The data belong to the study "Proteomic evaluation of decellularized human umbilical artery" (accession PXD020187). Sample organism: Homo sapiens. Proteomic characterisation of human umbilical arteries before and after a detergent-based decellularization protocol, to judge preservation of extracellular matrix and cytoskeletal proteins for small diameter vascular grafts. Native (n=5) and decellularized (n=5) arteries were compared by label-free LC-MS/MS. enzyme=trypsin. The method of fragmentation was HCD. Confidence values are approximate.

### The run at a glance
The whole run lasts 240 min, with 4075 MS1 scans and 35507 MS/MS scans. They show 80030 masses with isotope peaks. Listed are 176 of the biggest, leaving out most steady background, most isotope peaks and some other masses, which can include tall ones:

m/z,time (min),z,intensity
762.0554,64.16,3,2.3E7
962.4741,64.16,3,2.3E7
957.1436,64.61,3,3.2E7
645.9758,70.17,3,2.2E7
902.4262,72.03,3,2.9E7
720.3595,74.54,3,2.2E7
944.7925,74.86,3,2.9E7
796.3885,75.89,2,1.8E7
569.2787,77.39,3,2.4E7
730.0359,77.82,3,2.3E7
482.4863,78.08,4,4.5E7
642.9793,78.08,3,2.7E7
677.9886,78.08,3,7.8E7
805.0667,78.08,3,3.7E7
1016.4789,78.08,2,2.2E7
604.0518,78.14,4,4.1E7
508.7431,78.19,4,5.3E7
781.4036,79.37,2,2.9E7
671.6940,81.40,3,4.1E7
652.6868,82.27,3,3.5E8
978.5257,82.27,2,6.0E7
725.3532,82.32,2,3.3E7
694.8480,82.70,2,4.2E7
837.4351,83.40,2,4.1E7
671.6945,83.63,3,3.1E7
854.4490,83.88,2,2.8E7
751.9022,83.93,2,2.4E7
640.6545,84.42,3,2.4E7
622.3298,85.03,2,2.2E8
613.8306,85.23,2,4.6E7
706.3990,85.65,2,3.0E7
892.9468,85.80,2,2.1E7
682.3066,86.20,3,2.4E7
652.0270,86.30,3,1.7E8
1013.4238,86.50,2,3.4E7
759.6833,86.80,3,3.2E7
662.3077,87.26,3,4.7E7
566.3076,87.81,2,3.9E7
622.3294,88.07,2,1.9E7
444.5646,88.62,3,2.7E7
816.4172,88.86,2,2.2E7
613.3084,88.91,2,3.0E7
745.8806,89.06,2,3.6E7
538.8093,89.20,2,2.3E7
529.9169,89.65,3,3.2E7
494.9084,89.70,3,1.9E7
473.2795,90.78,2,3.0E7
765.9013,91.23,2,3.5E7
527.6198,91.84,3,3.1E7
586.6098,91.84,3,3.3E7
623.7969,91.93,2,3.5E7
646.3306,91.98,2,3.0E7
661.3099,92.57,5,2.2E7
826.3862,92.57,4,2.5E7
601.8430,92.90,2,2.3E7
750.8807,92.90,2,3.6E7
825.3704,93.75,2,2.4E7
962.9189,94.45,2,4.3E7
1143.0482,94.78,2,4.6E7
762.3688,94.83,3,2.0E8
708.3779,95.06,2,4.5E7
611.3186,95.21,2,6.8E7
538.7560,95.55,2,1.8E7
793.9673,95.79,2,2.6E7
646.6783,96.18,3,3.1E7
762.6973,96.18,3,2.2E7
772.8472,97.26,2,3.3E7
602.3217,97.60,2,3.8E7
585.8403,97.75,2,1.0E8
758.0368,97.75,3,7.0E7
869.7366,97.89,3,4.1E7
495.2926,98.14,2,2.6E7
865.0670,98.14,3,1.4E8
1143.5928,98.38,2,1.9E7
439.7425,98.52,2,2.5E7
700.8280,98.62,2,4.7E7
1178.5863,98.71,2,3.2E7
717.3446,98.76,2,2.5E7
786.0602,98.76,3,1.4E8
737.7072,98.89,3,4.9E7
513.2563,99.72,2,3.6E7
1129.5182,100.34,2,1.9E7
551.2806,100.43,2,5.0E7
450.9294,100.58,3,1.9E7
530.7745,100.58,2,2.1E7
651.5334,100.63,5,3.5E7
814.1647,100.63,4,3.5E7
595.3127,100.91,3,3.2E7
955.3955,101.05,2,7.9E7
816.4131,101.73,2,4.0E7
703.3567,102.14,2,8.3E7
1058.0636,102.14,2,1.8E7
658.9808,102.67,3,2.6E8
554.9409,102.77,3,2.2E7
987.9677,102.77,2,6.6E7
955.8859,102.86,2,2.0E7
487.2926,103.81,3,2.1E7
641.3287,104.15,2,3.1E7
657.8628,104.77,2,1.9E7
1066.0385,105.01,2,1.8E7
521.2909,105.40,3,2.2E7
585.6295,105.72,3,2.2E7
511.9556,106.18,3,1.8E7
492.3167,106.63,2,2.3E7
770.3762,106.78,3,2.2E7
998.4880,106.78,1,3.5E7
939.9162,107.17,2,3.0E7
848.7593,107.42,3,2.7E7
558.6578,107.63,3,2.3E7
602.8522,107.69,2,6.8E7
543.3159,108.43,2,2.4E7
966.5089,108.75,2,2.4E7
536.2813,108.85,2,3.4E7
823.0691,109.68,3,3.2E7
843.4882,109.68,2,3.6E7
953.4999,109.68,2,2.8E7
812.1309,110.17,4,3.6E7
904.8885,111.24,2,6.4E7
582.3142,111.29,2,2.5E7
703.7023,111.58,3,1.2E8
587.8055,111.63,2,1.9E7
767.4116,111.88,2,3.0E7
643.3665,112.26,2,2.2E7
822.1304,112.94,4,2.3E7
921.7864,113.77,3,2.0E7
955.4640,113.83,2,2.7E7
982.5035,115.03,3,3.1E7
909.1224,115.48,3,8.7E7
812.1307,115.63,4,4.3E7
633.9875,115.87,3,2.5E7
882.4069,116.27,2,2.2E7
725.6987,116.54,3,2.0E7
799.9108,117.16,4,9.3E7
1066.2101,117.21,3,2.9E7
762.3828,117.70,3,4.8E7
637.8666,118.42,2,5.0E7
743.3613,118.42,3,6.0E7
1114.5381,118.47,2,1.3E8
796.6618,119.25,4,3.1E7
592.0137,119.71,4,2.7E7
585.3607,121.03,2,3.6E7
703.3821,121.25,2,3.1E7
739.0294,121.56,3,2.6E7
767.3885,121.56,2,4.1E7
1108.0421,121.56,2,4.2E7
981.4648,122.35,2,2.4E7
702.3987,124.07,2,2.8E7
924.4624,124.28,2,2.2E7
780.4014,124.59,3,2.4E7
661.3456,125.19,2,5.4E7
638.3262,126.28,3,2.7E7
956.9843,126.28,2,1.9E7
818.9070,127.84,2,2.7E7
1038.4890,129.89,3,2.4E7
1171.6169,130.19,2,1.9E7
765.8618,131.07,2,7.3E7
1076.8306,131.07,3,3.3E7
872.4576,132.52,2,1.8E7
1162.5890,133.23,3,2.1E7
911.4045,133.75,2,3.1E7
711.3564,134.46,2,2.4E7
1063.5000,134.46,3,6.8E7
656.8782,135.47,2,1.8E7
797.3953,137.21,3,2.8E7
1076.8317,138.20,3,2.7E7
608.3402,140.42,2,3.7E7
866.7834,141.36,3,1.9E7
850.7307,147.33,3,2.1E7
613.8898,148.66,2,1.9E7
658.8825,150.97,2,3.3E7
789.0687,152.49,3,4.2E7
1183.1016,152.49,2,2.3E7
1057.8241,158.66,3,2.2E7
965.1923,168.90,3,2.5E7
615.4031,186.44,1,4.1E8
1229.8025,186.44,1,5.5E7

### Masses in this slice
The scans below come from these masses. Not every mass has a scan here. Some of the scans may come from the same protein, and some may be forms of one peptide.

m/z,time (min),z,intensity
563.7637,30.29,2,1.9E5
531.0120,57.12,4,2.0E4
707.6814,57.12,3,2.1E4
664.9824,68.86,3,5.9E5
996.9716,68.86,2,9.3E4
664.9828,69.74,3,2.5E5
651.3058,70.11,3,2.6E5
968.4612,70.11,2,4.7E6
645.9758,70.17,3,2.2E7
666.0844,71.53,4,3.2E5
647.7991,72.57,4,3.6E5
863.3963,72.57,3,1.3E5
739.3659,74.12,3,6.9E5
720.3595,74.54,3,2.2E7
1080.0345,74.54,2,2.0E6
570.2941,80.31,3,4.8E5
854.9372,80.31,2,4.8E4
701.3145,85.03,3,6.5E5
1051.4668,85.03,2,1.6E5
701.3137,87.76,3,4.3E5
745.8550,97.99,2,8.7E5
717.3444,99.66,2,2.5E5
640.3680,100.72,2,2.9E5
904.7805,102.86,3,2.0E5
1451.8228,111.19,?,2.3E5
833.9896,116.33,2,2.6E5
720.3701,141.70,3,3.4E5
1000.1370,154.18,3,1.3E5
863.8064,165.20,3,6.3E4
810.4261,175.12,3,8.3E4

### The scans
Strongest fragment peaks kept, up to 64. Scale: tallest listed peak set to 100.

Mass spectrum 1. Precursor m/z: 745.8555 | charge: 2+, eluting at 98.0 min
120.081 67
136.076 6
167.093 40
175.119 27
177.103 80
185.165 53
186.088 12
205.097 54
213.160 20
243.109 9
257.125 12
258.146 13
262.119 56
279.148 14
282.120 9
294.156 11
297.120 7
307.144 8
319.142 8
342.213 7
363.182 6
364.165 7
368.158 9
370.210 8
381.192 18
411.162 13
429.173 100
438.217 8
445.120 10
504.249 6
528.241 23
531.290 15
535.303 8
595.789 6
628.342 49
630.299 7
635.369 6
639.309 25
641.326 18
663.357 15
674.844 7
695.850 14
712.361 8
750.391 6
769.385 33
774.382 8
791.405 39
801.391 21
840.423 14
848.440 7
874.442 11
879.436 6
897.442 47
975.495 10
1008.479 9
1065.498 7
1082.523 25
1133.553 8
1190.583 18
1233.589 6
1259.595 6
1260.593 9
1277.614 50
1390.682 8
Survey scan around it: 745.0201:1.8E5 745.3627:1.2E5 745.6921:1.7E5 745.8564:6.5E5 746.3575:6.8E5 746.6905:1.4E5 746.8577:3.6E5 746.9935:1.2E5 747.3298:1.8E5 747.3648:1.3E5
Shortlist:
1. GFGFGQGAGALVH[+57.0215]SE, probability 70%
2. GFGFGQGAGALVHSE[+57.0215], probability 5%
Annotated peaks (best match):
m/z 120.081: Imm-F
m/z 177.103: a2
m/z 185.165: internal LV-CO
m/z 186.088: internal GQ
m/z 205.097: b2
m/z 213.160: internal LV
m/z 243.109: internal GQG
m/z 257.125: internal QGA
m/z 262.119: b3
m/z 282.120: internal H[+57.0215]S
m/z 294.156: internal VH[+57.0215]
m/z 381.192: internal VH[+57.0215]S
m/z 411.162: y3-H2O
m/z 429.173: y3
m/z 504.249: y10-H2O++
m/z 528.241: y4
m/z 641.326: y5
m/z 712.361: y6
m/z 769.385: y7
m/z 840.423: y8
m/z 879.436: y9-H2O
m/z 897.442: y9
m/z 1008.479: y10-NH3
m/z 1065.498: y11-NH3
m/z 1082.523: y11

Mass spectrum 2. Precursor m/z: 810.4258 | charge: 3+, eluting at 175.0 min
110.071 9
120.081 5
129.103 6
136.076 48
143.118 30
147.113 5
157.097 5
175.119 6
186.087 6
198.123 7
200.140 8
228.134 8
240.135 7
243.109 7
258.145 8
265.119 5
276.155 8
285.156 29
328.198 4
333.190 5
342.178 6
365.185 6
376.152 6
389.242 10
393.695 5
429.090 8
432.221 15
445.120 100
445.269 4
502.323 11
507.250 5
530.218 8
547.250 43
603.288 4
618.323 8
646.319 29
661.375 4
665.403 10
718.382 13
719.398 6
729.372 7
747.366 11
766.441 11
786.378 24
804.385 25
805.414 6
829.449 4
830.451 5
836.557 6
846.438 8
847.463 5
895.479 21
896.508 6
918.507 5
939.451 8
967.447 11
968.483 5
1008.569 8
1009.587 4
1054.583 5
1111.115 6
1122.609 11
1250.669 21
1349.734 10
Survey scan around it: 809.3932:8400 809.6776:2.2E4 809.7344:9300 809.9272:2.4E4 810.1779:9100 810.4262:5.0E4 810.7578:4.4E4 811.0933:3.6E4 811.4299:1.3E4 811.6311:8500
Shortlist: no peptide assigned

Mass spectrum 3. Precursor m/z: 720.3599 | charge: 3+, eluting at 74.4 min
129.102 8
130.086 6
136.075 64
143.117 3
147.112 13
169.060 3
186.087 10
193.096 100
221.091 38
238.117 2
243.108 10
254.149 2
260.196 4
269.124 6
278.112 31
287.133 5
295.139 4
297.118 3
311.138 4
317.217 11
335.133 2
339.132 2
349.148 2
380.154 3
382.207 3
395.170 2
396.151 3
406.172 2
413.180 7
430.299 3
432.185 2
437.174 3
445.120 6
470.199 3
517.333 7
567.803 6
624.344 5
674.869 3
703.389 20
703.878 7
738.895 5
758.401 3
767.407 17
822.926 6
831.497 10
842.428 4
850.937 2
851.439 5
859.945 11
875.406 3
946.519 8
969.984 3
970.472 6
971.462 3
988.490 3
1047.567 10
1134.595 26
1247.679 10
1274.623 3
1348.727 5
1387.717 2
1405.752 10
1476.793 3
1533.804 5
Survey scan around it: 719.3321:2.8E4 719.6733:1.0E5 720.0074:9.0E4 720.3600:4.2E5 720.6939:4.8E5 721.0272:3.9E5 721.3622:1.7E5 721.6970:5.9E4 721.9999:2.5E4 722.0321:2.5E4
Shortlist:
1. GYGYGQGAGTLSTDKGESLGIK, probability 99%
Annotated peaks:
m/z 129.102: y1-H2O
m/z 130.086: y1-NH3
m/z 136.075: Imm-Y
m/z 147.112: y1
m/z 186.087: internal GQ
m/z 193.096: a2
m/z 221.091: b2
m/z 243.108: internal GQG
m/z 260.196: y2
m/z 278.112: b3
m/z 287.133: internal GAGT
m/z 317.217: y3
m/z 349.148: internal YGQ
m/z 406.172: internal GYGQ
m/z 430.299: y4
m/z 517.333: y5
m/z 567.803: y11++
m/z 624.344: y12++
m/z 674.869: y13++
m/z 703.389: y7
m/z 738.895: y15++
m/z 758.401: y16-H2O++
m/z 767.407: y16++
m/z 822.926: y17-NH3++
m/z 831.497: y8
m/z 850.937: y18-H2O++
m/z 851.439: y18-NH3++
m/z 859.945: y18++
m/z 946.519: y9
m/z 969.984: y20++
m/z 1047.567: y10
m/z 1134.595: y11
m/z 1247.679: y12
m/z 1348.727: y13
m/z 1405.752: y14
m/z 1476.793: y15
m/z 1533.804: y16

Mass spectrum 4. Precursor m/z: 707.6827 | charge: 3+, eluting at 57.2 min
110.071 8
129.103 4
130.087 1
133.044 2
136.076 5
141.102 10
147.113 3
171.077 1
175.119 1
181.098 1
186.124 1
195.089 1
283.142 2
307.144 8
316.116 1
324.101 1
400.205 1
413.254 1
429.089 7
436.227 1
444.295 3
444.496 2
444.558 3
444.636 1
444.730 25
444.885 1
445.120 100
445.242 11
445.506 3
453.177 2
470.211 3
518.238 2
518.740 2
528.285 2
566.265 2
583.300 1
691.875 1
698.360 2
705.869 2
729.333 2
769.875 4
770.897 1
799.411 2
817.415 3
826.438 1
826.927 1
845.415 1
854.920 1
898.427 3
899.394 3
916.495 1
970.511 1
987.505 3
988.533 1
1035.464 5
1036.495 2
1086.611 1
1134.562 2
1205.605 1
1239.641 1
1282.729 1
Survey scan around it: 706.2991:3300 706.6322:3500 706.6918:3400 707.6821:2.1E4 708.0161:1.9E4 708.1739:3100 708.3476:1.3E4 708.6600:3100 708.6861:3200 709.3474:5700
Shortlist:
1. [+57.0215]-KNLDSTTVAVHGEEIYC[+57.0215]K, probability 50%
2. K[+57.0215]NLDSTTVAVHGEEIYC[+57.0215]K, probability 35%
Annotated peaks (best match):
m/z 110.071: Imm-H
m/z 129.103: y1-H2O
m/z 130.087: y1-NH3
m/z 133.044: Imm-C(cam)
m/z 136.076: Imm-Y
m/z 147.113: y1
m/z 186.124: b1
m/z 283.142: b2-NH3
m/z 307.144: y2
m/z 316.116: internal GEE
m/z 400.205: b7-H2O++
m/z 413.254: b3
m/z 453.177: y3-NH3
m/z 470.211: y3
m/z 518.238: y8++
m/z 518.740: y8++ isotope
m/z 528.285: b4
m/z 566.265: y4-NH3
m/z 583.300: y4
m/z 698.360: b6-H2O
m/z 769.875: b14++
m/z 799.411: b7-H2O
m/z 817.415: b7
m/z 826.438: b15++
m/z 916.495: b8
m/z 987.505: b9
m/z 1035.464: y8
m/z 1205.605: b11-H2O

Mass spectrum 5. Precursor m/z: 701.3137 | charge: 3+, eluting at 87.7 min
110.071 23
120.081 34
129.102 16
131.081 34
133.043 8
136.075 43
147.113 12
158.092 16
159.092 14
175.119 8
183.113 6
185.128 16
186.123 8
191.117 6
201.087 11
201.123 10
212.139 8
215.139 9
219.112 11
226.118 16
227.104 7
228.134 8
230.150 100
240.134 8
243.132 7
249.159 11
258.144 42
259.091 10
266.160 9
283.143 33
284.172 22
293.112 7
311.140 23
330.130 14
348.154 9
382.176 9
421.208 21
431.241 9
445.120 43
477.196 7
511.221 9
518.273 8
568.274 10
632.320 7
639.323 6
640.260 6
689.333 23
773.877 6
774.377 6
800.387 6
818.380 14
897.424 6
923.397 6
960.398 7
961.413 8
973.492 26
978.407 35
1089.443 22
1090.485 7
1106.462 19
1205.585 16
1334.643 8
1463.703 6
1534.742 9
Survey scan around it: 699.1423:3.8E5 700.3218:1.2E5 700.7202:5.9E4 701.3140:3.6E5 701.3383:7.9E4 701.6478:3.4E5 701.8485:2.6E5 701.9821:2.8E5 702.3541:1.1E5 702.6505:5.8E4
Shortlist:
1. [+57.0215]-TVYFAEEVQC[+57.0215]EGNSFHK, probability 70%
Annotated peaks:
m/z 110.071: Imm-H
m/z 120.081: Imm-F
m/z 129.102: y1-H2O
m/z 131.081: a1
m/z 133.043: Imm-C(cam)
m/z 136.075: Imm-Y
m/z 147.113: y1
m/z 191.117: internal FA-CO
m/z 201.087: internal AE
m/z 219.112: internal FA
m/z 228.134: internal VQ
m/z 230.150: a2
m/z 240.134: b2-H2O
m/z 258.144: b2
m/z 259.091: internal EE
m/z 266.160: y2-H2O
m/z 283.143: internal YF-CO
m/z 284.172: y2
m/z 311.140: internal YF
m/z 330.130: internal AEE
m/z 348.154: internal FAE
m/z 382.176: internal YFA
m/z 421.208: b3
m/z 431.241: y3
m/z 477.196: internal FAEE
m/z 511.221: internal YFAE
m/z 518.273: y4
m/z 568.274: b4
m/z 632.320: y5
m/z 639.323: b5
m/z 689.333: y6
m/z 818.380: y7
m/z 960.398: y8-H2O
m/z 978.407: y8
m/z 1089.443: y9-NH3
m/z 1106.462: y9

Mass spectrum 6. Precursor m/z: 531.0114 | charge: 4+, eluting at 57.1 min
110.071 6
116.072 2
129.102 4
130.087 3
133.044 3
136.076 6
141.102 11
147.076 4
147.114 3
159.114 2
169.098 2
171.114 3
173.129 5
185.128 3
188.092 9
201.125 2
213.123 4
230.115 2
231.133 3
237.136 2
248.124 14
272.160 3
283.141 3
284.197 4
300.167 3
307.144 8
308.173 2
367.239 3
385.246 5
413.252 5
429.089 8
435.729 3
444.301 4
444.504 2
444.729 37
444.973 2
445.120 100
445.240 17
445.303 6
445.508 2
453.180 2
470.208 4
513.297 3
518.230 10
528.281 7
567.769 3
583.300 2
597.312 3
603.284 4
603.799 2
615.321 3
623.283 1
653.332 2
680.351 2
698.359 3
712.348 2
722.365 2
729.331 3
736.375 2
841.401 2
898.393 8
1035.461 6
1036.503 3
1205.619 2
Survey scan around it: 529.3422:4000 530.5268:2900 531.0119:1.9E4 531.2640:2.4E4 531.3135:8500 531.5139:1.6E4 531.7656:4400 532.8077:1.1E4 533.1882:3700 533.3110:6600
Shortlist:
1. [+57.0215]-KNLDSTTVAVHGEEIYC[+57.0215]K, probability 50%
2. K[+57.0215]NLDSTTVAVHGEEIYC[+57.0215]K, probability 25%
Annotated peaks (best match):
m/z 110.071: Imm-H
m/z 129.102: y1-H2O
m/z 130.087: y1-NH3
m/z 133.044: Imm-C(cam)
m/z 136.076: Imm-Y
m/z 147.114: y1
m/z 272.160: internal TVA
m/z 283.141: b2-NH3
m/z 300.167: b2
m/z 307.144: y2
m/z 308.173: internal AVH
m/z 413.252: b3
m/z 453.180: y3-NH3
m/z 470.208: y3
m/z 518.230: y8++
m/z 528.281: b4
m/z 567.769: y9++
m/z 583.300: y4
m/z 603.284: y10++
m/z 603.799: b11-NH3++
m/z 615.321: b5
m/z 698.359: b6-H2O
m/z 898.393: y7
m/z 1035.461: y8
m/z 1205.619: b11-H2O

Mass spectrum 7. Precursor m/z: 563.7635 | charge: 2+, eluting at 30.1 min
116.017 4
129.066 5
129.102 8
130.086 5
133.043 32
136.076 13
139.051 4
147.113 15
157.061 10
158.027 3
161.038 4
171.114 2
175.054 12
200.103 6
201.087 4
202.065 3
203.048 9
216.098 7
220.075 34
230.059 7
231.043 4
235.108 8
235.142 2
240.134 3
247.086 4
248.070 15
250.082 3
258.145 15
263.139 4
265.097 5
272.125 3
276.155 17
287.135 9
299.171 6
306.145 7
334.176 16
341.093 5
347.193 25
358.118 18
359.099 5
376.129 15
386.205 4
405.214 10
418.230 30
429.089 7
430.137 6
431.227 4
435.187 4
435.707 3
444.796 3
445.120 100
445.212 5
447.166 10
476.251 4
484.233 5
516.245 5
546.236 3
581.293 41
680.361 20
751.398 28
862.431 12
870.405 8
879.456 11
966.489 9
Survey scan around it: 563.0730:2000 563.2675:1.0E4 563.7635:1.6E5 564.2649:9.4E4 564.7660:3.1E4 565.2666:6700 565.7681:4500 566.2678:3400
Shortlist:
1. C[+57.0215]SQAVYAAEK, probability 99%
Annotated peaks:
m/z 129.102: y1-H2O
m/z 130.086: y1-NH3
m/z 133.043: a1
m/z 136.076: Imm-Y
m/z 147.113: y1
m/z 171.114: internal AV
m/z 200.103: internal QA
m/z 201.087: internal AE
m/z 216.098: internal SQ
m/z 220.075: a2
m/z 230.059: b2-H2O
m/z 235.108: internal YA
m/z 235.142: internal VY-CO
m/z 248.070: b2
m/z 258.145: y2-H2O
m/z 263.139: internal VY
m/z 272.125: internal AAE
m/z 276.155: y2
m/z 287.135: internal SQA
m/z 299.171: internal QAV
m/z 306.145: internal YAA
m/z 334.176: internal AVY
m/z 347.193: y3
m/z 358.118: b3-H2O
m/z 359.099: b3-NH3
m/z 376.129: b3
m/z 386.205: internal SQAV
m/z 405.214: internal AVYA
m/z 418.230: y4
m/z 430.137: b4-NH3
m/z 431.227: y8-H2O++
m/z 435.187: internal YAAE
m/z 447.166: b4
m/z 546.236: b5
m/z 581.293: y5
m/z 680.361: y6
m/z 751.398: y7
m/z 862.431: y8-NH3
m/z 879.456: y8
m/z 966.489: y9

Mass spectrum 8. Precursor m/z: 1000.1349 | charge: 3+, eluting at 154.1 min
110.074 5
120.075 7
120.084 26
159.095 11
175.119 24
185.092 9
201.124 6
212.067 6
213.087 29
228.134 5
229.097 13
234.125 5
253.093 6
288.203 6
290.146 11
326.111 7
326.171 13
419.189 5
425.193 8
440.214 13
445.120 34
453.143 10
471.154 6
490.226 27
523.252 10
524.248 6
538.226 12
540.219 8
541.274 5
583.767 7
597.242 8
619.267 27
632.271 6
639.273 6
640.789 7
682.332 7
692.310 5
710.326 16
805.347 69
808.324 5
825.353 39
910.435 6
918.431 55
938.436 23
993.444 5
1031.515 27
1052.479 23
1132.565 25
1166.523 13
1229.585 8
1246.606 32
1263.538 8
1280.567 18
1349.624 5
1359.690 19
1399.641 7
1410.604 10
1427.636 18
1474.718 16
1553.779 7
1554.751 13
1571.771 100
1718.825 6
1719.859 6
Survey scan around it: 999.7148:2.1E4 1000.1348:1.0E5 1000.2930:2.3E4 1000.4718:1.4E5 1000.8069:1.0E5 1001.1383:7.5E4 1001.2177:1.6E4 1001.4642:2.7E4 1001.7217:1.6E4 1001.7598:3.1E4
Shortlist:
1. WTHDGIDINNNFPDLNTLLWEAEDR, probability 99%
Annotated peaks:
m/z 175.119: y1
m/z 185.092: internal PD-CO
m/z 213.087: internal PD
m/z 228.134: internal IN
m/z 253.093: internal HD
m/z 290.146: y2
m/z 326.171: internal PDL
m/z 419.189: y3
m/z 425.193: b3
m/z 440.214: internal PDLN
m/z 490.226: y4
m/z 540.219: b4
m/z 583.767: b10++
m/z 597.242: b5
m/z 619.267: y5
m/z 632.271: b11-NH3++
m/z 640.789: b11++
m/z 682.332: a6
m/z 692.310: b6-H2O
m/z 710.326: b6
m/z 805.347: y6
m/z 825.353: b7
m/z 918.431: y7
m/z 938.436: b8
m/z 1031.515: y8
m/z 1052.479: b9
m/z 1132.565: y9
m/z 1166.523: b10
m/z 1229.585: y10-NH3
m/z 1246.606: y10
m/z 1263.538: b11-NH3
m/z 1280.567: b11
m/z 1359.690: y11
m/z 1399.641: a12
m/z 1410.604: b12-NH3
m/z 1427.636: b12
m/z 1474.718: y12
m/z 1554.751: y13-NH3
m/z 1571.771: y13
m/z 1718.825: y14

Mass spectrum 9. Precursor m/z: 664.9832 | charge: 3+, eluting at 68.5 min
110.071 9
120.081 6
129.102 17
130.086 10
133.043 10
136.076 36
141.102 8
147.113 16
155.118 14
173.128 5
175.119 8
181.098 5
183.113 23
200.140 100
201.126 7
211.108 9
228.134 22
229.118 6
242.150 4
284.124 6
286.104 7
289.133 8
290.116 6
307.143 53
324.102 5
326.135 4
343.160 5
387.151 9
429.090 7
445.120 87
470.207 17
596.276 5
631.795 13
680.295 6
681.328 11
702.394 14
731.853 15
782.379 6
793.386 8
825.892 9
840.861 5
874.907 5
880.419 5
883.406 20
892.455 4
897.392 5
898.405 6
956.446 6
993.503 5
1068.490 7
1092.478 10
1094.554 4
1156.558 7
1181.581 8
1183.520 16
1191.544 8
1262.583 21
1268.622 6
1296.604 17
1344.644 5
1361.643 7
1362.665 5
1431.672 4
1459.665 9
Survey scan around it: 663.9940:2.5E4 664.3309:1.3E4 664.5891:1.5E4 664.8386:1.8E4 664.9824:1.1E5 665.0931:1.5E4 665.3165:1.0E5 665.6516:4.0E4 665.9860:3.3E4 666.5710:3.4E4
Shortlist:
1. NLDSTTVAVH[+57.0215]GEEIYC[+57.0215]K, probability 65%
Annotated peaks:
m/z 110.071: Imm-H
m/z 129.102: y1-H2O
m/z 130.086: y1-NH3
m/z 133.043: Imm-C(cam)
m/z 136.076: Imm-Y
m/z 147.113: y1
m/z 200.140: a2
m/z 211.108: b2-NH3
m/z 228.134: b2
m/z 229.118: internal LD
m/z 289.133: y2-H2O
m/z 290.116: y2-NH3
m/z 307.143: y2
m/z 324.102: internal YC[+57.0215]
m/z 326.135: b3-NH3
m/z 343.160: b3
m/z 470.207: y3
m/z 596.276: y9++
m/z 631.795: y10++
m/z 681.328: y11++
m/z 731.853: y12++
m/z 782.379: y13++
m/z 825.892: y14++
m/z 883.406: y15++
m/z 898.405: y7
m/z 1092.478: y8
m/z 1191.544: y9
m/z 1262.583: y10
m/z 1361.643: y11

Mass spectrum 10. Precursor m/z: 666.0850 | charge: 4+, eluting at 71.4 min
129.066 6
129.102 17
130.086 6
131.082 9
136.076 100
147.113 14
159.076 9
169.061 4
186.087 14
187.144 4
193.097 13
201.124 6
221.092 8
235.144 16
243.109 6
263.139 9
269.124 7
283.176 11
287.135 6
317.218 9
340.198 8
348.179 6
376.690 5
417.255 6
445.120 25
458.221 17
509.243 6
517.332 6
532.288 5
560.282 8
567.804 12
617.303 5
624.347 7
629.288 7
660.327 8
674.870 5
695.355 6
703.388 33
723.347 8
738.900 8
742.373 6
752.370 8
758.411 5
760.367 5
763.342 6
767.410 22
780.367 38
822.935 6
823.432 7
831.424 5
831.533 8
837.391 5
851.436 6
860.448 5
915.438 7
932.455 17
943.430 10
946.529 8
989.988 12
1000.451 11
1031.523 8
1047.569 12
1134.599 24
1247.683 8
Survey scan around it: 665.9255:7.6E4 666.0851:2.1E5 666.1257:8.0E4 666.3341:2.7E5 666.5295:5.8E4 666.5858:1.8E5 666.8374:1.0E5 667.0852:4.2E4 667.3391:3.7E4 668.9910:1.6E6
Shortlist:
1. [+57.0215]-YGPKGYGYGQGAGTLSTDKGESLGIK, probability 50%
2. YGPK[+57.0215]GYGYGQGAGTLSTDKGESLGIK, probability 25%
Annotated peaks (best match):
m/z 129.066: internal GA
m/z 129.102: y1-H2O
m/z 130.086: y1-NH3
m/z 131.082: internal GT-CO
m/z 136.076: Imm-Y
m/z 147.113: y1
m/z 159.076: internal GT
m/z 186.087: internal GQ
m/z 193.097: a1
m/z 201.124: internal LS
m/z 221.092: b1
m/z 243.109: internal GQG
m/z 283.176: internal GPK
m/z 287.135: internal GAGT
m/z 317.218: y3
m/z 340.198: internal GPKG
m/z 517.332: y5
m/z 532.288: a5
m/z 560.282: b5
m/z 567.804: y11++
m/z 624.347: y12++
m/z 674.870: y13++
m/z 695.355: a6
m/z 723.347: b6
m/z 738.900: y15++
m/z 752.370: a7
m/z 758.411: y16-H2O++
m/z 763.342: b7-NH3
m/z 767.410: y16++
m/z 780.367: b7
m/z 851.436: y18-NH3++
m/z 915.438: a8
m/z 943.430: b8
m/z 946.529: y9
m/z 1000.451: b9
m/z 1047.569: y10
m/z 1134.599: y11
m/z 1247.683: y12

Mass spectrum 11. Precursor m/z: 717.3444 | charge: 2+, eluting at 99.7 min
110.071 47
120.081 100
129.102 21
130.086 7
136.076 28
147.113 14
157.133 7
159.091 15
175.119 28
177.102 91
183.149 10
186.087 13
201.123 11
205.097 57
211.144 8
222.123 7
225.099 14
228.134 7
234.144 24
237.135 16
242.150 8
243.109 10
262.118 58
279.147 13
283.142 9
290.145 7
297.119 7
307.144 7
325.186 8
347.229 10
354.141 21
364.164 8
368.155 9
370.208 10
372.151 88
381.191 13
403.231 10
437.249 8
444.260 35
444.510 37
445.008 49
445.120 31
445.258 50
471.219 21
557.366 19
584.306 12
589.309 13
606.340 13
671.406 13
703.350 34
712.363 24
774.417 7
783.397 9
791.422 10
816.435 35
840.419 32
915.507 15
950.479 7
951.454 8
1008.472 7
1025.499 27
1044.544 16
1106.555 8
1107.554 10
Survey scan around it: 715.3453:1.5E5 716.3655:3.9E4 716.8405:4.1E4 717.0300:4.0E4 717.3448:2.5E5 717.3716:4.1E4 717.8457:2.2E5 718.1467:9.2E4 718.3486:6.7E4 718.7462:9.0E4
Shortlist:
1. GFGFGQGAGALVHSE, probability 99%
Annotated peaks:
m/z 110.071: Imm-H
m/z 120.081: Imm-F
m/z 177.102: a2
m/z 186.087: internal GQ
m/z 205.097: b2
m/z 225.099: internal HS
m/z 237.135: internal VH
m/z 242.150: internal GAL
m/z 243.109: internal GQG
m/z 262.118: b3
m/z 354.141: y3-H2O
m/z 372.151: y3
m/z 437.249: internal LVHS
m/z 471.219: y4
m/z 584.306: y5
m/z 712.363: y7
m/z 783.397: y8
m/z 840.419: y9
m/z 951.454: y10-NH3
m/z 1008.472: y11-NH3
m/z 1025.499: y11

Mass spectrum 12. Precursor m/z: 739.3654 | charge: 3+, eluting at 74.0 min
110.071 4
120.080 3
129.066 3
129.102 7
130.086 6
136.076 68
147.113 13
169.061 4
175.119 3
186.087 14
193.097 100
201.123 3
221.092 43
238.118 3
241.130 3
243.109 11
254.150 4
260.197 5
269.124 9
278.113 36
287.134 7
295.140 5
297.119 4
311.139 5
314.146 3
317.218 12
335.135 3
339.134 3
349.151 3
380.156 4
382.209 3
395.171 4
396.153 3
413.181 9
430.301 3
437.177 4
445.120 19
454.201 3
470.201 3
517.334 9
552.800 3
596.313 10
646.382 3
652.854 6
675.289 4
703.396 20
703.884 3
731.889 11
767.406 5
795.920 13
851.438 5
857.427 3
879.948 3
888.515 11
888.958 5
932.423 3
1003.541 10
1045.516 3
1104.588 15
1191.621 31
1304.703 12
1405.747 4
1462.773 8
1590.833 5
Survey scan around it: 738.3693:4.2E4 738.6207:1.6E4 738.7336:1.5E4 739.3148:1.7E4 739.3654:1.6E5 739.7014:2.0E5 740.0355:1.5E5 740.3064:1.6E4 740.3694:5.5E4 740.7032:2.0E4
Relative to scan 3, this peptide measures about 57.02 Da heavier. Recurring here: scan 3's b2, b3, y1, y2, y3, y4, y5 and y7. Moved by the same mass, divided by the ion's charge: scan 3's y8 to 888.515, y9 to 1003.541, y10 to 1104.588, y11 to 1191.621, y11++ to 596.313.
Shortlist:
1. GYGYGQGAGTLSTDK[+57.0215]GESLGIK, probability 90%
Annotated peaks:
m/z 129.066: internal GA
m/z 129.102: y1-H2O
m/z 130.086: y1-NH3
m/z 136.076: Imm-Y
m/z 147.113: y1
m/z 186.087: internal GQ
m/z 193.097: a2
m/z 201.123: internal LS
m/z 221.092: b2
m/z 243.109: internal GQG
m/z 260.197: y2
m/z 278.113: b3
m/z 287.134: internal GAGT
m/z 314.146: internal GQGA
m/z 317.218: y3
m/z 349.151: internal YGQ
m/z 430.301: y4
m/z 517.334: y5
m/z 552.800: y10++
m/z 596.313: y11++
m/z 646.382: y6
m/z 652.854: y12++
m/z 703.396: y7
m/z 731.889: y14++
m/z 767.406: y15++
m/z 795.920: y16++
m/z 851.438: y17-NH3++
m/z 879.948: y18-NH3++
m/z 888.515: y8
m/z 1003.541: y9
m/z 1104.588: y10
m/z 1191.621: y11
m/z 1304.703: y12
m/z 1405.747: y13
m/z 1462.773: y14
m/z 1590.833: y16

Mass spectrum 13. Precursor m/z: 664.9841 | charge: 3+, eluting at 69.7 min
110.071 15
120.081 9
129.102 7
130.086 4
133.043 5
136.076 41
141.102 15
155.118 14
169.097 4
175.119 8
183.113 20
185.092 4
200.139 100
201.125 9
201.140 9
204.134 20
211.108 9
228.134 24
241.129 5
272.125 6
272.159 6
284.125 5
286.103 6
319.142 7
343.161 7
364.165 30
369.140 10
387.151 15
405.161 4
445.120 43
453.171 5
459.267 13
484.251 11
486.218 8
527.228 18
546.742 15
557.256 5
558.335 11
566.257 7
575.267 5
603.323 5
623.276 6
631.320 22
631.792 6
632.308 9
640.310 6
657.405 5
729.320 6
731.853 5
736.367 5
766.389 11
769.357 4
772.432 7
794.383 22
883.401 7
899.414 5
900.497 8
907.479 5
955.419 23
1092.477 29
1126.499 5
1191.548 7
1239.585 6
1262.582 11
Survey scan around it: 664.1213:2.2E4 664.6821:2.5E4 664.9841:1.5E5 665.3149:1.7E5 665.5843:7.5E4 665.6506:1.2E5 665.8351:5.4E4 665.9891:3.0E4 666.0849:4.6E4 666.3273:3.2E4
Shortlist: not identified

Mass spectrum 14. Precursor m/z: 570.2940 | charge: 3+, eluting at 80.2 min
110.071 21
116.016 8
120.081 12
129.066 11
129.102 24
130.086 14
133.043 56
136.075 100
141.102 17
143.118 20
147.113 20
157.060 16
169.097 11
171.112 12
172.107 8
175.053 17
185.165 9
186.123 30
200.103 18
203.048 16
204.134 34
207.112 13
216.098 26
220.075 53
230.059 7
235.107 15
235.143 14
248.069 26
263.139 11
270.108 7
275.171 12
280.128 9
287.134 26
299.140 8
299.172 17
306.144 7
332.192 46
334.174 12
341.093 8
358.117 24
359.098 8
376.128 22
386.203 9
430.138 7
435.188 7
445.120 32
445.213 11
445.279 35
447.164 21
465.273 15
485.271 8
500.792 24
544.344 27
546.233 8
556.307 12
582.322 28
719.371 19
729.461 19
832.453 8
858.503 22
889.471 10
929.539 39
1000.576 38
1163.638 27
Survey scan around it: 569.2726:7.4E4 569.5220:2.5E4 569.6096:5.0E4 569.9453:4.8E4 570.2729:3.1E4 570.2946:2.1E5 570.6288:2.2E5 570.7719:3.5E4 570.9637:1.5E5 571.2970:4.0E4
Against scan 7, this peptide measures about 582.35 Da heavier. Recurring here: that scan's b2, b3, b4, b5 and y1. Shifted by that mass: that scan's y2 to 858.503 (y8 here), y3 to 929.539 (y9 here), y4 to 1000.576 (y10 here), y5 to 1163.638 (y11 here).
Shortlist:
1. C[+57.0215]SQAVYAAEK[+57.0215]VIGAGK, probability 90%
Annotated peaks:
m/z 129.066: internal GA
m/z 129.102: y1-H2O
m/z 130.086: y1-NH3
m/z 133.043: a1
m/z 136.075: Imm-Y
m/z 143.118: internal AV-CO
m/z 147.113: y1
m/z 171.112: internal AV
m/z 172.107: internal QA-CO
m/z 186.123: y2-H2O
m/z 200.103: internal QA
m/z 204.134: y2
m/z 207.112: internal YA-CO
m/z 216.098: internal SQ
m/z 220.075: a2
m/z 230.059: b2-H2O
m/z 235.107: internal YA
m/z 235.143: internal VY-CO
m/z 248.069: b2
m/z 263.139: internal VY
m/z 275.171: y3
m/z 287.134: internal SQA
m/z 299.172: internal QAV
m/z 306.144: internal YAA
m/z 332.192: y4
m/z 334.174: internal AVY
m/z 358.117: b3-H2O
m/z 359.098: b3-NH3
m/z 376.128: b3
m/z 386.203: internal AEK[+57.0215]
m/z 430.138: b4-NH3
m/z 435.188: internal YAAE
m/z 445.279: y5
m/z 447.164: b4
m/z 465.273: y9++
m/z 485.271: internal AEK[+57.0215]V
m/z 500.792: y10++
m/z 544.344: y6
m/z 546.233: b5
m/z 582.322: y11++
m/z 729.461: y7
m/z 858.503: y8
m/z 929.539: y9
m/z 1000.576: y10
m/z 1163.638: y11

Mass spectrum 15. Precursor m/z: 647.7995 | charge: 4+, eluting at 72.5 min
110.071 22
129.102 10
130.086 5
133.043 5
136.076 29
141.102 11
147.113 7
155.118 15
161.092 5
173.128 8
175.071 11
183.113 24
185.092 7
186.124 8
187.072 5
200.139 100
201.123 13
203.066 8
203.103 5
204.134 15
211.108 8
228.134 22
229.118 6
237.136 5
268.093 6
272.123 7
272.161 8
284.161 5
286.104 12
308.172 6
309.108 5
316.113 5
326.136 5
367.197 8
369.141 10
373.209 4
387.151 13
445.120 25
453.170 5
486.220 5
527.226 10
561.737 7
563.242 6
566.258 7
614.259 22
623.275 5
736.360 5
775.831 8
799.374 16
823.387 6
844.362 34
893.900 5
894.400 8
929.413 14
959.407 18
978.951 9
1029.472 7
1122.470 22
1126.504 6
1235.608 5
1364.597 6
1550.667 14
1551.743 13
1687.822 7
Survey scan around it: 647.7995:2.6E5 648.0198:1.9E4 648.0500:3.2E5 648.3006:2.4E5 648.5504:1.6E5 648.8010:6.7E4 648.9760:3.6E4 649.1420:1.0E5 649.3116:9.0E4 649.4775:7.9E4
Shortlist:
1. NLDSTTVAVHGEEIYC[+57.0215]K[+57.0215]SC[+57.0215]YGK, probability 90%
Annotated peaks:
m/z 110.071: Imm-H
m/z 129.102: y1-H2O
m/z 130.086: y1-NH3
m/z 133.043: Imm-C(cam)
m/z 136.076: Imm-Y
m/z 147.113: y1
m/z 173.128: internal TV-CO
m/z 175.071: internal DS-CO
m/z 183.113: internal TV-H2O
m/z 185.092: internal TT-H2O
m/z 186.124: y2-H2O
m/z 187.072: internal GE
m/z 200.139: a2
m/z 201.123: internal TV
m/z 203.066: internal DS
m/z 203.103: internal TT
m/z 204.134: y2
m/z 211.108: b2-NH3
m/z 228.134: b2
m/z 229.118: internal LD
m/z 237.136: internal VH
m/z 272.161: internal TVA
m/z 308.172: internal AVH
m/z 316.113: internal GEE
m/z 326.136: b3-NH3
m/z 367.197: y3
m/z 373.209: internal TTVA
m/z 453.170: internal HGEE
m/z 527.226: y4
m/z 561.737: y8++
m/z 563.242: y13+++
m/z 614.259: y5
m/z 775.831: y12++
m/z 799.374: y6
m/z 844.362: y13++
m/z 893.900: y14++
m/z 894.400: y14++ isotope
m/z 929.413: y15++
m/z 959.407: y7
m/z 978.951: y16++
m/z 1029.472: y17++
m/z 1122.470: y8
m/z 1364.597: y10
m/z 1550.667: y12

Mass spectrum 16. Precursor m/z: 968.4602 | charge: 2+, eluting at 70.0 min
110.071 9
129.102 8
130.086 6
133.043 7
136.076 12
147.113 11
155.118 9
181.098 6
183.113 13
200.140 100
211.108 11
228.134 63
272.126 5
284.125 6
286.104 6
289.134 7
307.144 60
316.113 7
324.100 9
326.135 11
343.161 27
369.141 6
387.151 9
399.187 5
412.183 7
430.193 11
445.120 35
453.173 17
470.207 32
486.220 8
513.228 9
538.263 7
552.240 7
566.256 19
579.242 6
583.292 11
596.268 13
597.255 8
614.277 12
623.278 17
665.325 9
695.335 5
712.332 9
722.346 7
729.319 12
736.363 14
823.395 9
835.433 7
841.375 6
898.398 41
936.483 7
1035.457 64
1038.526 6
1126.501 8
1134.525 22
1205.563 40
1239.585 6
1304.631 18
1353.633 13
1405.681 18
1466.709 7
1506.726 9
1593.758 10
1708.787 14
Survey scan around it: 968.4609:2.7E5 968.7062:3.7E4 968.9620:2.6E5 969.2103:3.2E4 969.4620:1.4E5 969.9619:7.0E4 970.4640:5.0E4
Relative to scan 15, this peptide measures about 652.26 Da lighter. The peaks in common include scan 15's b2 and y1. Moved by the same mass: scan 15's y7 to 307.144 (y2 here), y8 to 470.207 (y3 here), y10 to 712.332 (y5 here), y12 to 898.398 (y7 here).
Shortlist:
1. NLDSTTVAVHGEEIYC[+57.0215]K, probability 99%
Annotated peaks:
m/z 110.071: Imm-H
m/z 129.102: y1-H2O
m/z 130.086: y1-NH3
m/z 133.043: Imm-C(cam)
m/z 136.076: Imm-Y
m/z 147.113: y1
m/z 200.140: a2
m/z 211.108: b2-NH3
m/z 228.134: b2
m/z 289.134: y2-H2O
m/z 307.144: y2
m/z 316.113: internal GEE
m/z 324.100: internal YC[+57.0215]
m/z 326.135: b3-NH3
m/z 343.161: b3
m/z 412.183: b4-H2O
m/z 430.193: b4
m/z 453.173: internal HGEE
m/z 470.207: y3
m/z 513.228: b5-H2O
m/z 583.292: y4
m/z 614.277: b6-H2O
m/z 712.332: y5
m/z 841.375: y6
m/z 898.398: y7
m/z 1035.457: y8
m/z 1038.526: b10
m/z 1134.525: y9
m/z 1205.563: y10
m/z 1304.631: y11
m/z 1353.633: b13
m/z 1405.681: y12
m/z 1466.709: b14
m/z 1506.726: y13
m/z 1593.758: y14
m/z 1708.787: y15

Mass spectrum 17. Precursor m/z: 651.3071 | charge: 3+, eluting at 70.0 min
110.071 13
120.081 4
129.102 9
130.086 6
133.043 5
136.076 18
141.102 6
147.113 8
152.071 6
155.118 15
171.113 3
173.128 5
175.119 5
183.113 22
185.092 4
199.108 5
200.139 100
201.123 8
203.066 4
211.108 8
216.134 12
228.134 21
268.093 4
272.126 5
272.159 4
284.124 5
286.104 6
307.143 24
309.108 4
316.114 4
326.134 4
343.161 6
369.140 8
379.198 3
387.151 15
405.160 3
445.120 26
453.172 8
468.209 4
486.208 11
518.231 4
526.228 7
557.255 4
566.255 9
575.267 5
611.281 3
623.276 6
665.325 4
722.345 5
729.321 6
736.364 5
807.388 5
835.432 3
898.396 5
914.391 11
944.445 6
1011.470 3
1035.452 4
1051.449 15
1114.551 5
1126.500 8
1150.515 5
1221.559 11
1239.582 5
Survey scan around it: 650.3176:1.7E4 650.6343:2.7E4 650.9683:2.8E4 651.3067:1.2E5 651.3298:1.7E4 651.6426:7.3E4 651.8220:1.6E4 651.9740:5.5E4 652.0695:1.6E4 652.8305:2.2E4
Compared with scan 16, the neutral mass is about 15.99 Da heavier. Shared peaks include that scan's b2, b3, y1, y2 and y7. Shifted by that mass: that scan's y8 to 1051.449, y9 to 1150.515, y10 to 1221.559.
Shortlist:
1. NLDSTTVAVH[+15.9949]GEEIYC[+57.0215]K, probability 60%
Annotated peaks:
m/z 110.071: Imm-H
m/z 129.102: y1-H2O
m/z 130.086: y1-NH3
m/z 133.043: Imm-C(cam)
m/z 136.076: Imm-Y
m/z 147.113: y1
m/z 171.113: internal VA
m/z 173.128: internal TV-CO
m/z 183.113: internal TV-H2O
m/z 200.139: a2
m/z 201.123: internal TV
m/z 203.066: internal DS
m/z 211.108: b2-NH3
m/z 228.134: b2
m/z 272.159: internal TVA
m/z 307.143: y2
m/z 316.114: internal GEE
m/z 326.134: b3-NH3
m/z 343.161: b3
m/z 405.160: internal DSTT
m/z 526.228: y8++
m/z 611.281: y10++
m/z 898.396: y7
m/z 1051.449: y8
m/z 1150.515: y9
m/z 1221.559: y10

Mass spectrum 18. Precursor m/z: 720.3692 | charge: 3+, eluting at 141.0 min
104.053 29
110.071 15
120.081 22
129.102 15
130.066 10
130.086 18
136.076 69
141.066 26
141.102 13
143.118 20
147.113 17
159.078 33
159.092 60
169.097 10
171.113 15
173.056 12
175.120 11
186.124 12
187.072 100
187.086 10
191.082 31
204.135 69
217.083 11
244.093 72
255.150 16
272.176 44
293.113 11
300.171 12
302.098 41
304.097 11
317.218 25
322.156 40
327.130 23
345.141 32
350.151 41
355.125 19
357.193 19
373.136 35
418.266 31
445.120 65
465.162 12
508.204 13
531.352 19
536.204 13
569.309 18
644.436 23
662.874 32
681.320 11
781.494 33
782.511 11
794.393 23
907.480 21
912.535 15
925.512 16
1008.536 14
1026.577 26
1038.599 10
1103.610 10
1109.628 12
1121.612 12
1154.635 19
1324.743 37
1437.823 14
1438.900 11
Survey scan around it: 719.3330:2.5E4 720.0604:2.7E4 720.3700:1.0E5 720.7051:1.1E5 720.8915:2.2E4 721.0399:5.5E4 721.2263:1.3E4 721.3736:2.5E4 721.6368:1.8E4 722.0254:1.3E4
Shortlist: unassigned

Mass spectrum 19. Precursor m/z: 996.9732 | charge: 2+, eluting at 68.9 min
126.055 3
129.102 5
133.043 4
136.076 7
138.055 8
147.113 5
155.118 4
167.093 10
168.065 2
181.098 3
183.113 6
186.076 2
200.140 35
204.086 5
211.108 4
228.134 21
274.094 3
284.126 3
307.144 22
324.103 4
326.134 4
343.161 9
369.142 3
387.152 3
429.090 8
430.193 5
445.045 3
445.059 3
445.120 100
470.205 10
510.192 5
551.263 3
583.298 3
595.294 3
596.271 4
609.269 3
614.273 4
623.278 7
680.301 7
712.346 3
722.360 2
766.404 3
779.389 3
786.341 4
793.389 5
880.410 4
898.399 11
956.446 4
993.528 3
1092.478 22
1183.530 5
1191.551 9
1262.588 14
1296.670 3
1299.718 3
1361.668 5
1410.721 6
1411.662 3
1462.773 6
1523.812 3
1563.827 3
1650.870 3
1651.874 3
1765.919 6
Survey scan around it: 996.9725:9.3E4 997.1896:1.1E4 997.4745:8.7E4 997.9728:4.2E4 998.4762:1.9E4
Compared with scan 16, the neutral mass is about 57.03 Da heavier. The peaks in common include scan 16's b3, b4, y1, y2, y3, y4, y5 and y7. Moved by the same mass: that scan's y8 to 1092.478, y9 to 1191.551, y10 to 1262.588, y11 to 1361.668.
Shortlist:
1. NLDSTTVAVH[+57.0215]GEEIYC[+57.0215]K, probability 70%
Annotated peaks:
m/z 129.102: y1-H2O
m/z 133.043: Imm-C(cam)
m/z 136.076: Imm-Y
m/z 147.113: y1
m/z 200.140: a2
m/z 211.108: b2-NH3
m/z 228.134: b2
m/z 307.144: y2
m/z 324.103: internal YC[+57.0215]
m/z 326.134: b3-NH3
m/z 343.161: b3
m/z 430.193: b4
m/z 470.205: y3
m/z 510.192: internal H[+57.0215]GEE
m/z 583.298: y4
m/z 596.271: y9++
m/z 614.273: b6-H2O
m/z 623.278: y10-NH3++
m/z 712.346: y5
m/z 898.399: y7
m/z 1092.478: y8
m/z 1191.551: y9
m/z 1262.588: y10
m/z 1361.668: y11

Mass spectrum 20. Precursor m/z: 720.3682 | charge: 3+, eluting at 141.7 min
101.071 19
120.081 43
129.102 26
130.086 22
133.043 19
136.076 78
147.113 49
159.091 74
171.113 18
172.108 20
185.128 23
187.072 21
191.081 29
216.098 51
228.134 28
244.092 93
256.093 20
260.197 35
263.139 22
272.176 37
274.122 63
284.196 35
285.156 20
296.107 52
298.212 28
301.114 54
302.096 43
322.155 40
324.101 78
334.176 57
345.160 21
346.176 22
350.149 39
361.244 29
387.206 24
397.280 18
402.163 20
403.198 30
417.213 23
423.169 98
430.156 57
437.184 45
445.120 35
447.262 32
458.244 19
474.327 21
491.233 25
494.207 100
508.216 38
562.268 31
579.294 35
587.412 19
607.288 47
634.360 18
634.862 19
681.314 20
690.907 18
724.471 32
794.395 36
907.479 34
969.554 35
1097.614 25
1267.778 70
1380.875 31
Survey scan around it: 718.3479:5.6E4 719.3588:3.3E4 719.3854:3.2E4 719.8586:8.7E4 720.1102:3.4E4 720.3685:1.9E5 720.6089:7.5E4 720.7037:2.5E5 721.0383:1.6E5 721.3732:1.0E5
Shortlist:
1. [+57.0215]-ADGEYWLGLQNMHLLTLK, probability 75%
Annotated peaks:
m/z 101.071: a1
m/z 129.102: y1-H2O
m/z 130.086: y1-NH3
m/z 136.076: Imm-Y
m/z 147.113: y1
m/z 159.091: Imm-W
m/z 216.098: a2
m/z 244.092: b2
m/z 260.197: y2
m/z 284.196: internal LGL
m/z 301.114: b3
m/z 302.096: internal DGE
m/z 361.244: y3
m/z 402.163: a4
m/z 430.156: b4
m/z 474.327: y4
m/z 587.412: y5
m/z 634.360: y11++
m/z 634.862: y11++ isotope
m/z 690.907: y12++
m/z 724.471: y6
m/z 969.554: y8
m/z 1097.614: y9

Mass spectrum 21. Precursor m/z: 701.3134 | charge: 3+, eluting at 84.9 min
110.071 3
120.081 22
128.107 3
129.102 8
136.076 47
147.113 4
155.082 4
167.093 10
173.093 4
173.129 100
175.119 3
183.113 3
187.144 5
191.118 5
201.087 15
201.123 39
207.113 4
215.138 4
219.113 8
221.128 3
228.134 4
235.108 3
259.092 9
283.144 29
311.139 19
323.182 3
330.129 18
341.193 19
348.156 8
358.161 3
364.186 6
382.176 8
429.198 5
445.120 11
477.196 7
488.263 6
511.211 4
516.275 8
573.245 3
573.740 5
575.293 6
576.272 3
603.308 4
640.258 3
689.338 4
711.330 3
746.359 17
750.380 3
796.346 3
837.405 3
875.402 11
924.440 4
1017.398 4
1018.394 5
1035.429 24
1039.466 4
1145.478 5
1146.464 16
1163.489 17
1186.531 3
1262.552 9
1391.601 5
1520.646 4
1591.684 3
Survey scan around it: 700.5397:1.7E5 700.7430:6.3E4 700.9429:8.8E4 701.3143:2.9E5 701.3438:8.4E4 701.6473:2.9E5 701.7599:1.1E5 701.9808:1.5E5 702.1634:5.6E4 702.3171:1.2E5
Shortlist:
1. TVYFAEEVQC[+57.0215]EGNSFH[+57.0215]K, probability 90%
Annotated peaks:
m/z 110.071: Imm-H
m/z 120.081: Imm-F
m/z 129.102: y1-H2O
m/z 136.076: Imm-Y
m/z 147.113: y1
m/z 173.093: internal AE-CO
m/z 173.129: a2
m/z 183.113: b2-H2O
m/z 191.118: internal FA-CO
m/z 201.087: internal AE
m/z 201.123: b2
m/z 207.113: internal SF-CO
m/z 219.113: internal FA
m/z 228.134: internal VQ
m/z 235.108: internal SF
m/z 259.092: internal EE
m/z 283.144: internal YF-CO
m/z 311.139: internal YF
m/z 323.182: y2-H2O
m/z 330.129: internal AEE
m/z 341.193: y2
m/z 348.156: internal FAE
m/z 358.161: internal EEV
m/z 364.186: b3
m/z 382.176: internal YFA
m/z 429.198: y7-H2O++
m/z 477.196: internal FAEE
m/z 488.263: y3
m/z 573.245: y9-H2O++
m/z 573.740: y9-NH3++
m/z 575.293: y4
m/z 689.338: y5
m/z 711.330: b6
m/z 746.359: y6
m/z 796.346: y13++
m/z 875.402: y7
m/z 1035.429: y8
m/z 1145.478: y9-H2O
m/z 1146.464: y9-NH3
m/z 1163.489: y9
m/z 1262.552: y10
m/z 1391.601: y11
m/z 1520.646: y12
m/z 1591.684: y13

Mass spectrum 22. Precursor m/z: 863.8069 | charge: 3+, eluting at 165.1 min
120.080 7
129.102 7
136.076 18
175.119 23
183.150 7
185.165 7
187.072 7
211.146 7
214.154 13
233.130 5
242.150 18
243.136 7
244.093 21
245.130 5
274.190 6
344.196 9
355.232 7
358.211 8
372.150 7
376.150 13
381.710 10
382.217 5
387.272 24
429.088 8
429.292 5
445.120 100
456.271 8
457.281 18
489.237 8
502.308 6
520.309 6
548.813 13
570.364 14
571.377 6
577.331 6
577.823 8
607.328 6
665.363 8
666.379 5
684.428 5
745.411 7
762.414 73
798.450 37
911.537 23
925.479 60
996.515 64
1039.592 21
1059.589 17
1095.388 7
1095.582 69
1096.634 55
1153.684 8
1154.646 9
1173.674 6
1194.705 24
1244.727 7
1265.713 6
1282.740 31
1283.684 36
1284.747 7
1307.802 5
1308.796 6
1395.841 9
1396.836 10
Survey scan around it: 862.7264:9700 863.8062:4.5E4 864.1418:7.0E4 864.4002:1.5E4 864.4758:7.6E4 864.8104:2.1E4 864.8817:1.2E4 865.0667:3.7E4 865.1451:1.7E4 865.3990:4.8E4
Shortlist:
1. IPFVLGGNLQGGELVVAYPYDLVR, probability 99%
Annotated peaks:
m/z 120.080: Imm-F
m/z 136.076: Imm-Y
m/z 175.119: y1
m/z 183.150: a2
m/z 187.072: internal GE
m/z 211.146: b2
m/z 214.154: internal LQ-CO
m/z 242.150: internal LQ
m/z 243.136: y4-NH3++
m/z 244.093: internal GGE
m/z 245.130: internal PF
m/z 274.190: y2
m/z 344.196: internal PFV
m/z 358.211: b3
m/z 372.150: internal QGGE
m/z 376.150: internal PYD
m/z 381.710: y6++
m/z 387.272: y3
m/z 457.281: b4
m/z 489.237: internal PYDL
m/z 570.364: b5
m/z 665.363: y5
m/z 762.414: y6
m/z 798.450: b8
m/z 911.537: b9
m/z 925.479: y7
m/z 996.515: y8
m/z 1039.592: b10
m/z 1095.582: y9

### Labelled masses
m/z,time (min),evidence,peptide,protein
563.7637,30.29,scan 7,C[+57.0215]SQAVYAAEK,CSRP1
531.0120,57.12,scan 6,[+57.0215]-KNLDSTTVAVHGEEIYC[+57.0215]K (uncertain),"CSRP1, if the peptide is right"
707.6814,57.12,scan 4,[+57.0215]-KNLDSTTVAVHGEEIYC[+57.0215]K (site uncertain),CSRP1
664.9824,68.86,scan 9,NLDSTTVAVH[+57.0215]GEEIYC[+57.0215]K (uncertain),"CSRP1, if the peptide is right"
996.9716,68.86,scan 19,NLDSTTVAVH[+57.0215]GEEIYC[+57.0215]K (uncertain),"CSRP1, if the peptide is right"
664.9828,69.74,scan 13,unlabelled,-
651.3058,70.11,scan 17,NLDSTTVAVH[+15.9949]GEEIYC[+57.0215]K (uncertain),"CSRP1, if the peptide is right"
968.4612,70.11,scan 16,NLDSTTVAVHGEEIYC[+57.0215]K,CSRP1
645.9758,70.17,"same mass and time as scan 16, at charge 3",NLDSTTVAVHGEEIYC[+57.0215]K,CSRP1
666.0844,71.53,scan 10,[+57.0215]-YGPKGYGYGQGAGTLSTDKGESLGIK (only a guess),"CSRP1, if the peptide is right"
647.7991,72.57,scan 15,NLDSTTVAVHGEEIYC[+57.0215]K[+57.0215]SC[+57.0215]YGK,CSRP1
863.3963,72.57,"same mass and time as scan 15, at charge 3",NLDSTTVAVHGEEIYC[+57.0215]K[+57.0215]SC[+57.0215]YGK,CSRP1
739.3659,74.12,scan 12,GYGYGQGAGTLSTDK[+57.0215]GESLGIK,CSRP1
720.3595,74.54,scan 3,GYGYGQGAGTLSTDKGESLGIK,CSRP1
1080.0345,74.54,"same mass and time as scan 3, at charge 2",GYGYGQGAGTLSTDKGESLGIK,CSRP1
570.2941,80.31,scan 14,C[+57.0215]SQAVYAAEK[+57.0215]VIGAGK,CSRP1
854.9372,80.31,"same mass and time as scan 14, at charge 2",C[+57.0215]SQAVYAAEK[+57.0215]VIGAGK,CSRP1
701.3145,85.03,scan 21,TVYFAEEVQC[+57.0215]EGNSFH[+57.0215]K,CSRP1
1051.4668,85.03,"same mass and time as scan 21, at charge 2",TVYFAEEVQC[+57.0215]EGNSFH[+57.0215]K,CSRP1
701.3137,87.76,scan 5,[+57.0215]-TVYFAEEVQC[+57.0215]EGNSFHK (uncertain),"CSRP1, if the peptide is right"
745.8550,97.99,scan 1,GFGFGQGAGALVH[+57.0215]SE (uncertain),"CSRP1, if the peptide is right"
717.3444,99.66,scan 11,GFGFGQGAGALVHSE,CSRP1
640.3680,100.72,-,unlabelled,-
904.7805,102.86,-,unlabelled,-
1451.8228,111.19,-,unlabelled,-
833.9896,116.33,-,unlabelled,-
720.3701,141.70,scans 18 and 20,[+57.0215]-ADGEYWLGLQNMHLLTLK (uncertain),"MFAP4, if the peptide is right"
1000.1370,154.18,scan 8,WTHDGIDINNNFPDLNTLLWEAEDR,CPXM2
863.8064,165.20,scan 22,IPFVLGGNLQGGELVVAYPYDLVR,CPXM2
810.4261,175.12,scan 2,unlabelled,-

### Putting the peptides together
- Scans 3, 4, 7, 11, 12, 14, 15, 16 and 21: 8 peptides of Cysteine and glycine-rich protein 1 (CSRP1, P21291). These scans cover residues 16-32, 42-64, 70-91, 122-137 and 179-193 of its 193 residues. Scans 1, 5, 6, 9, 10, 17 and 19 may belong here too.
- Scans 8 and 22: 2 peptides of Inactive carboxypeptidase-like protein X2 (CPXM2, Q8N436). These scans cover residues 445-469 and 508-531 of its 756 residues.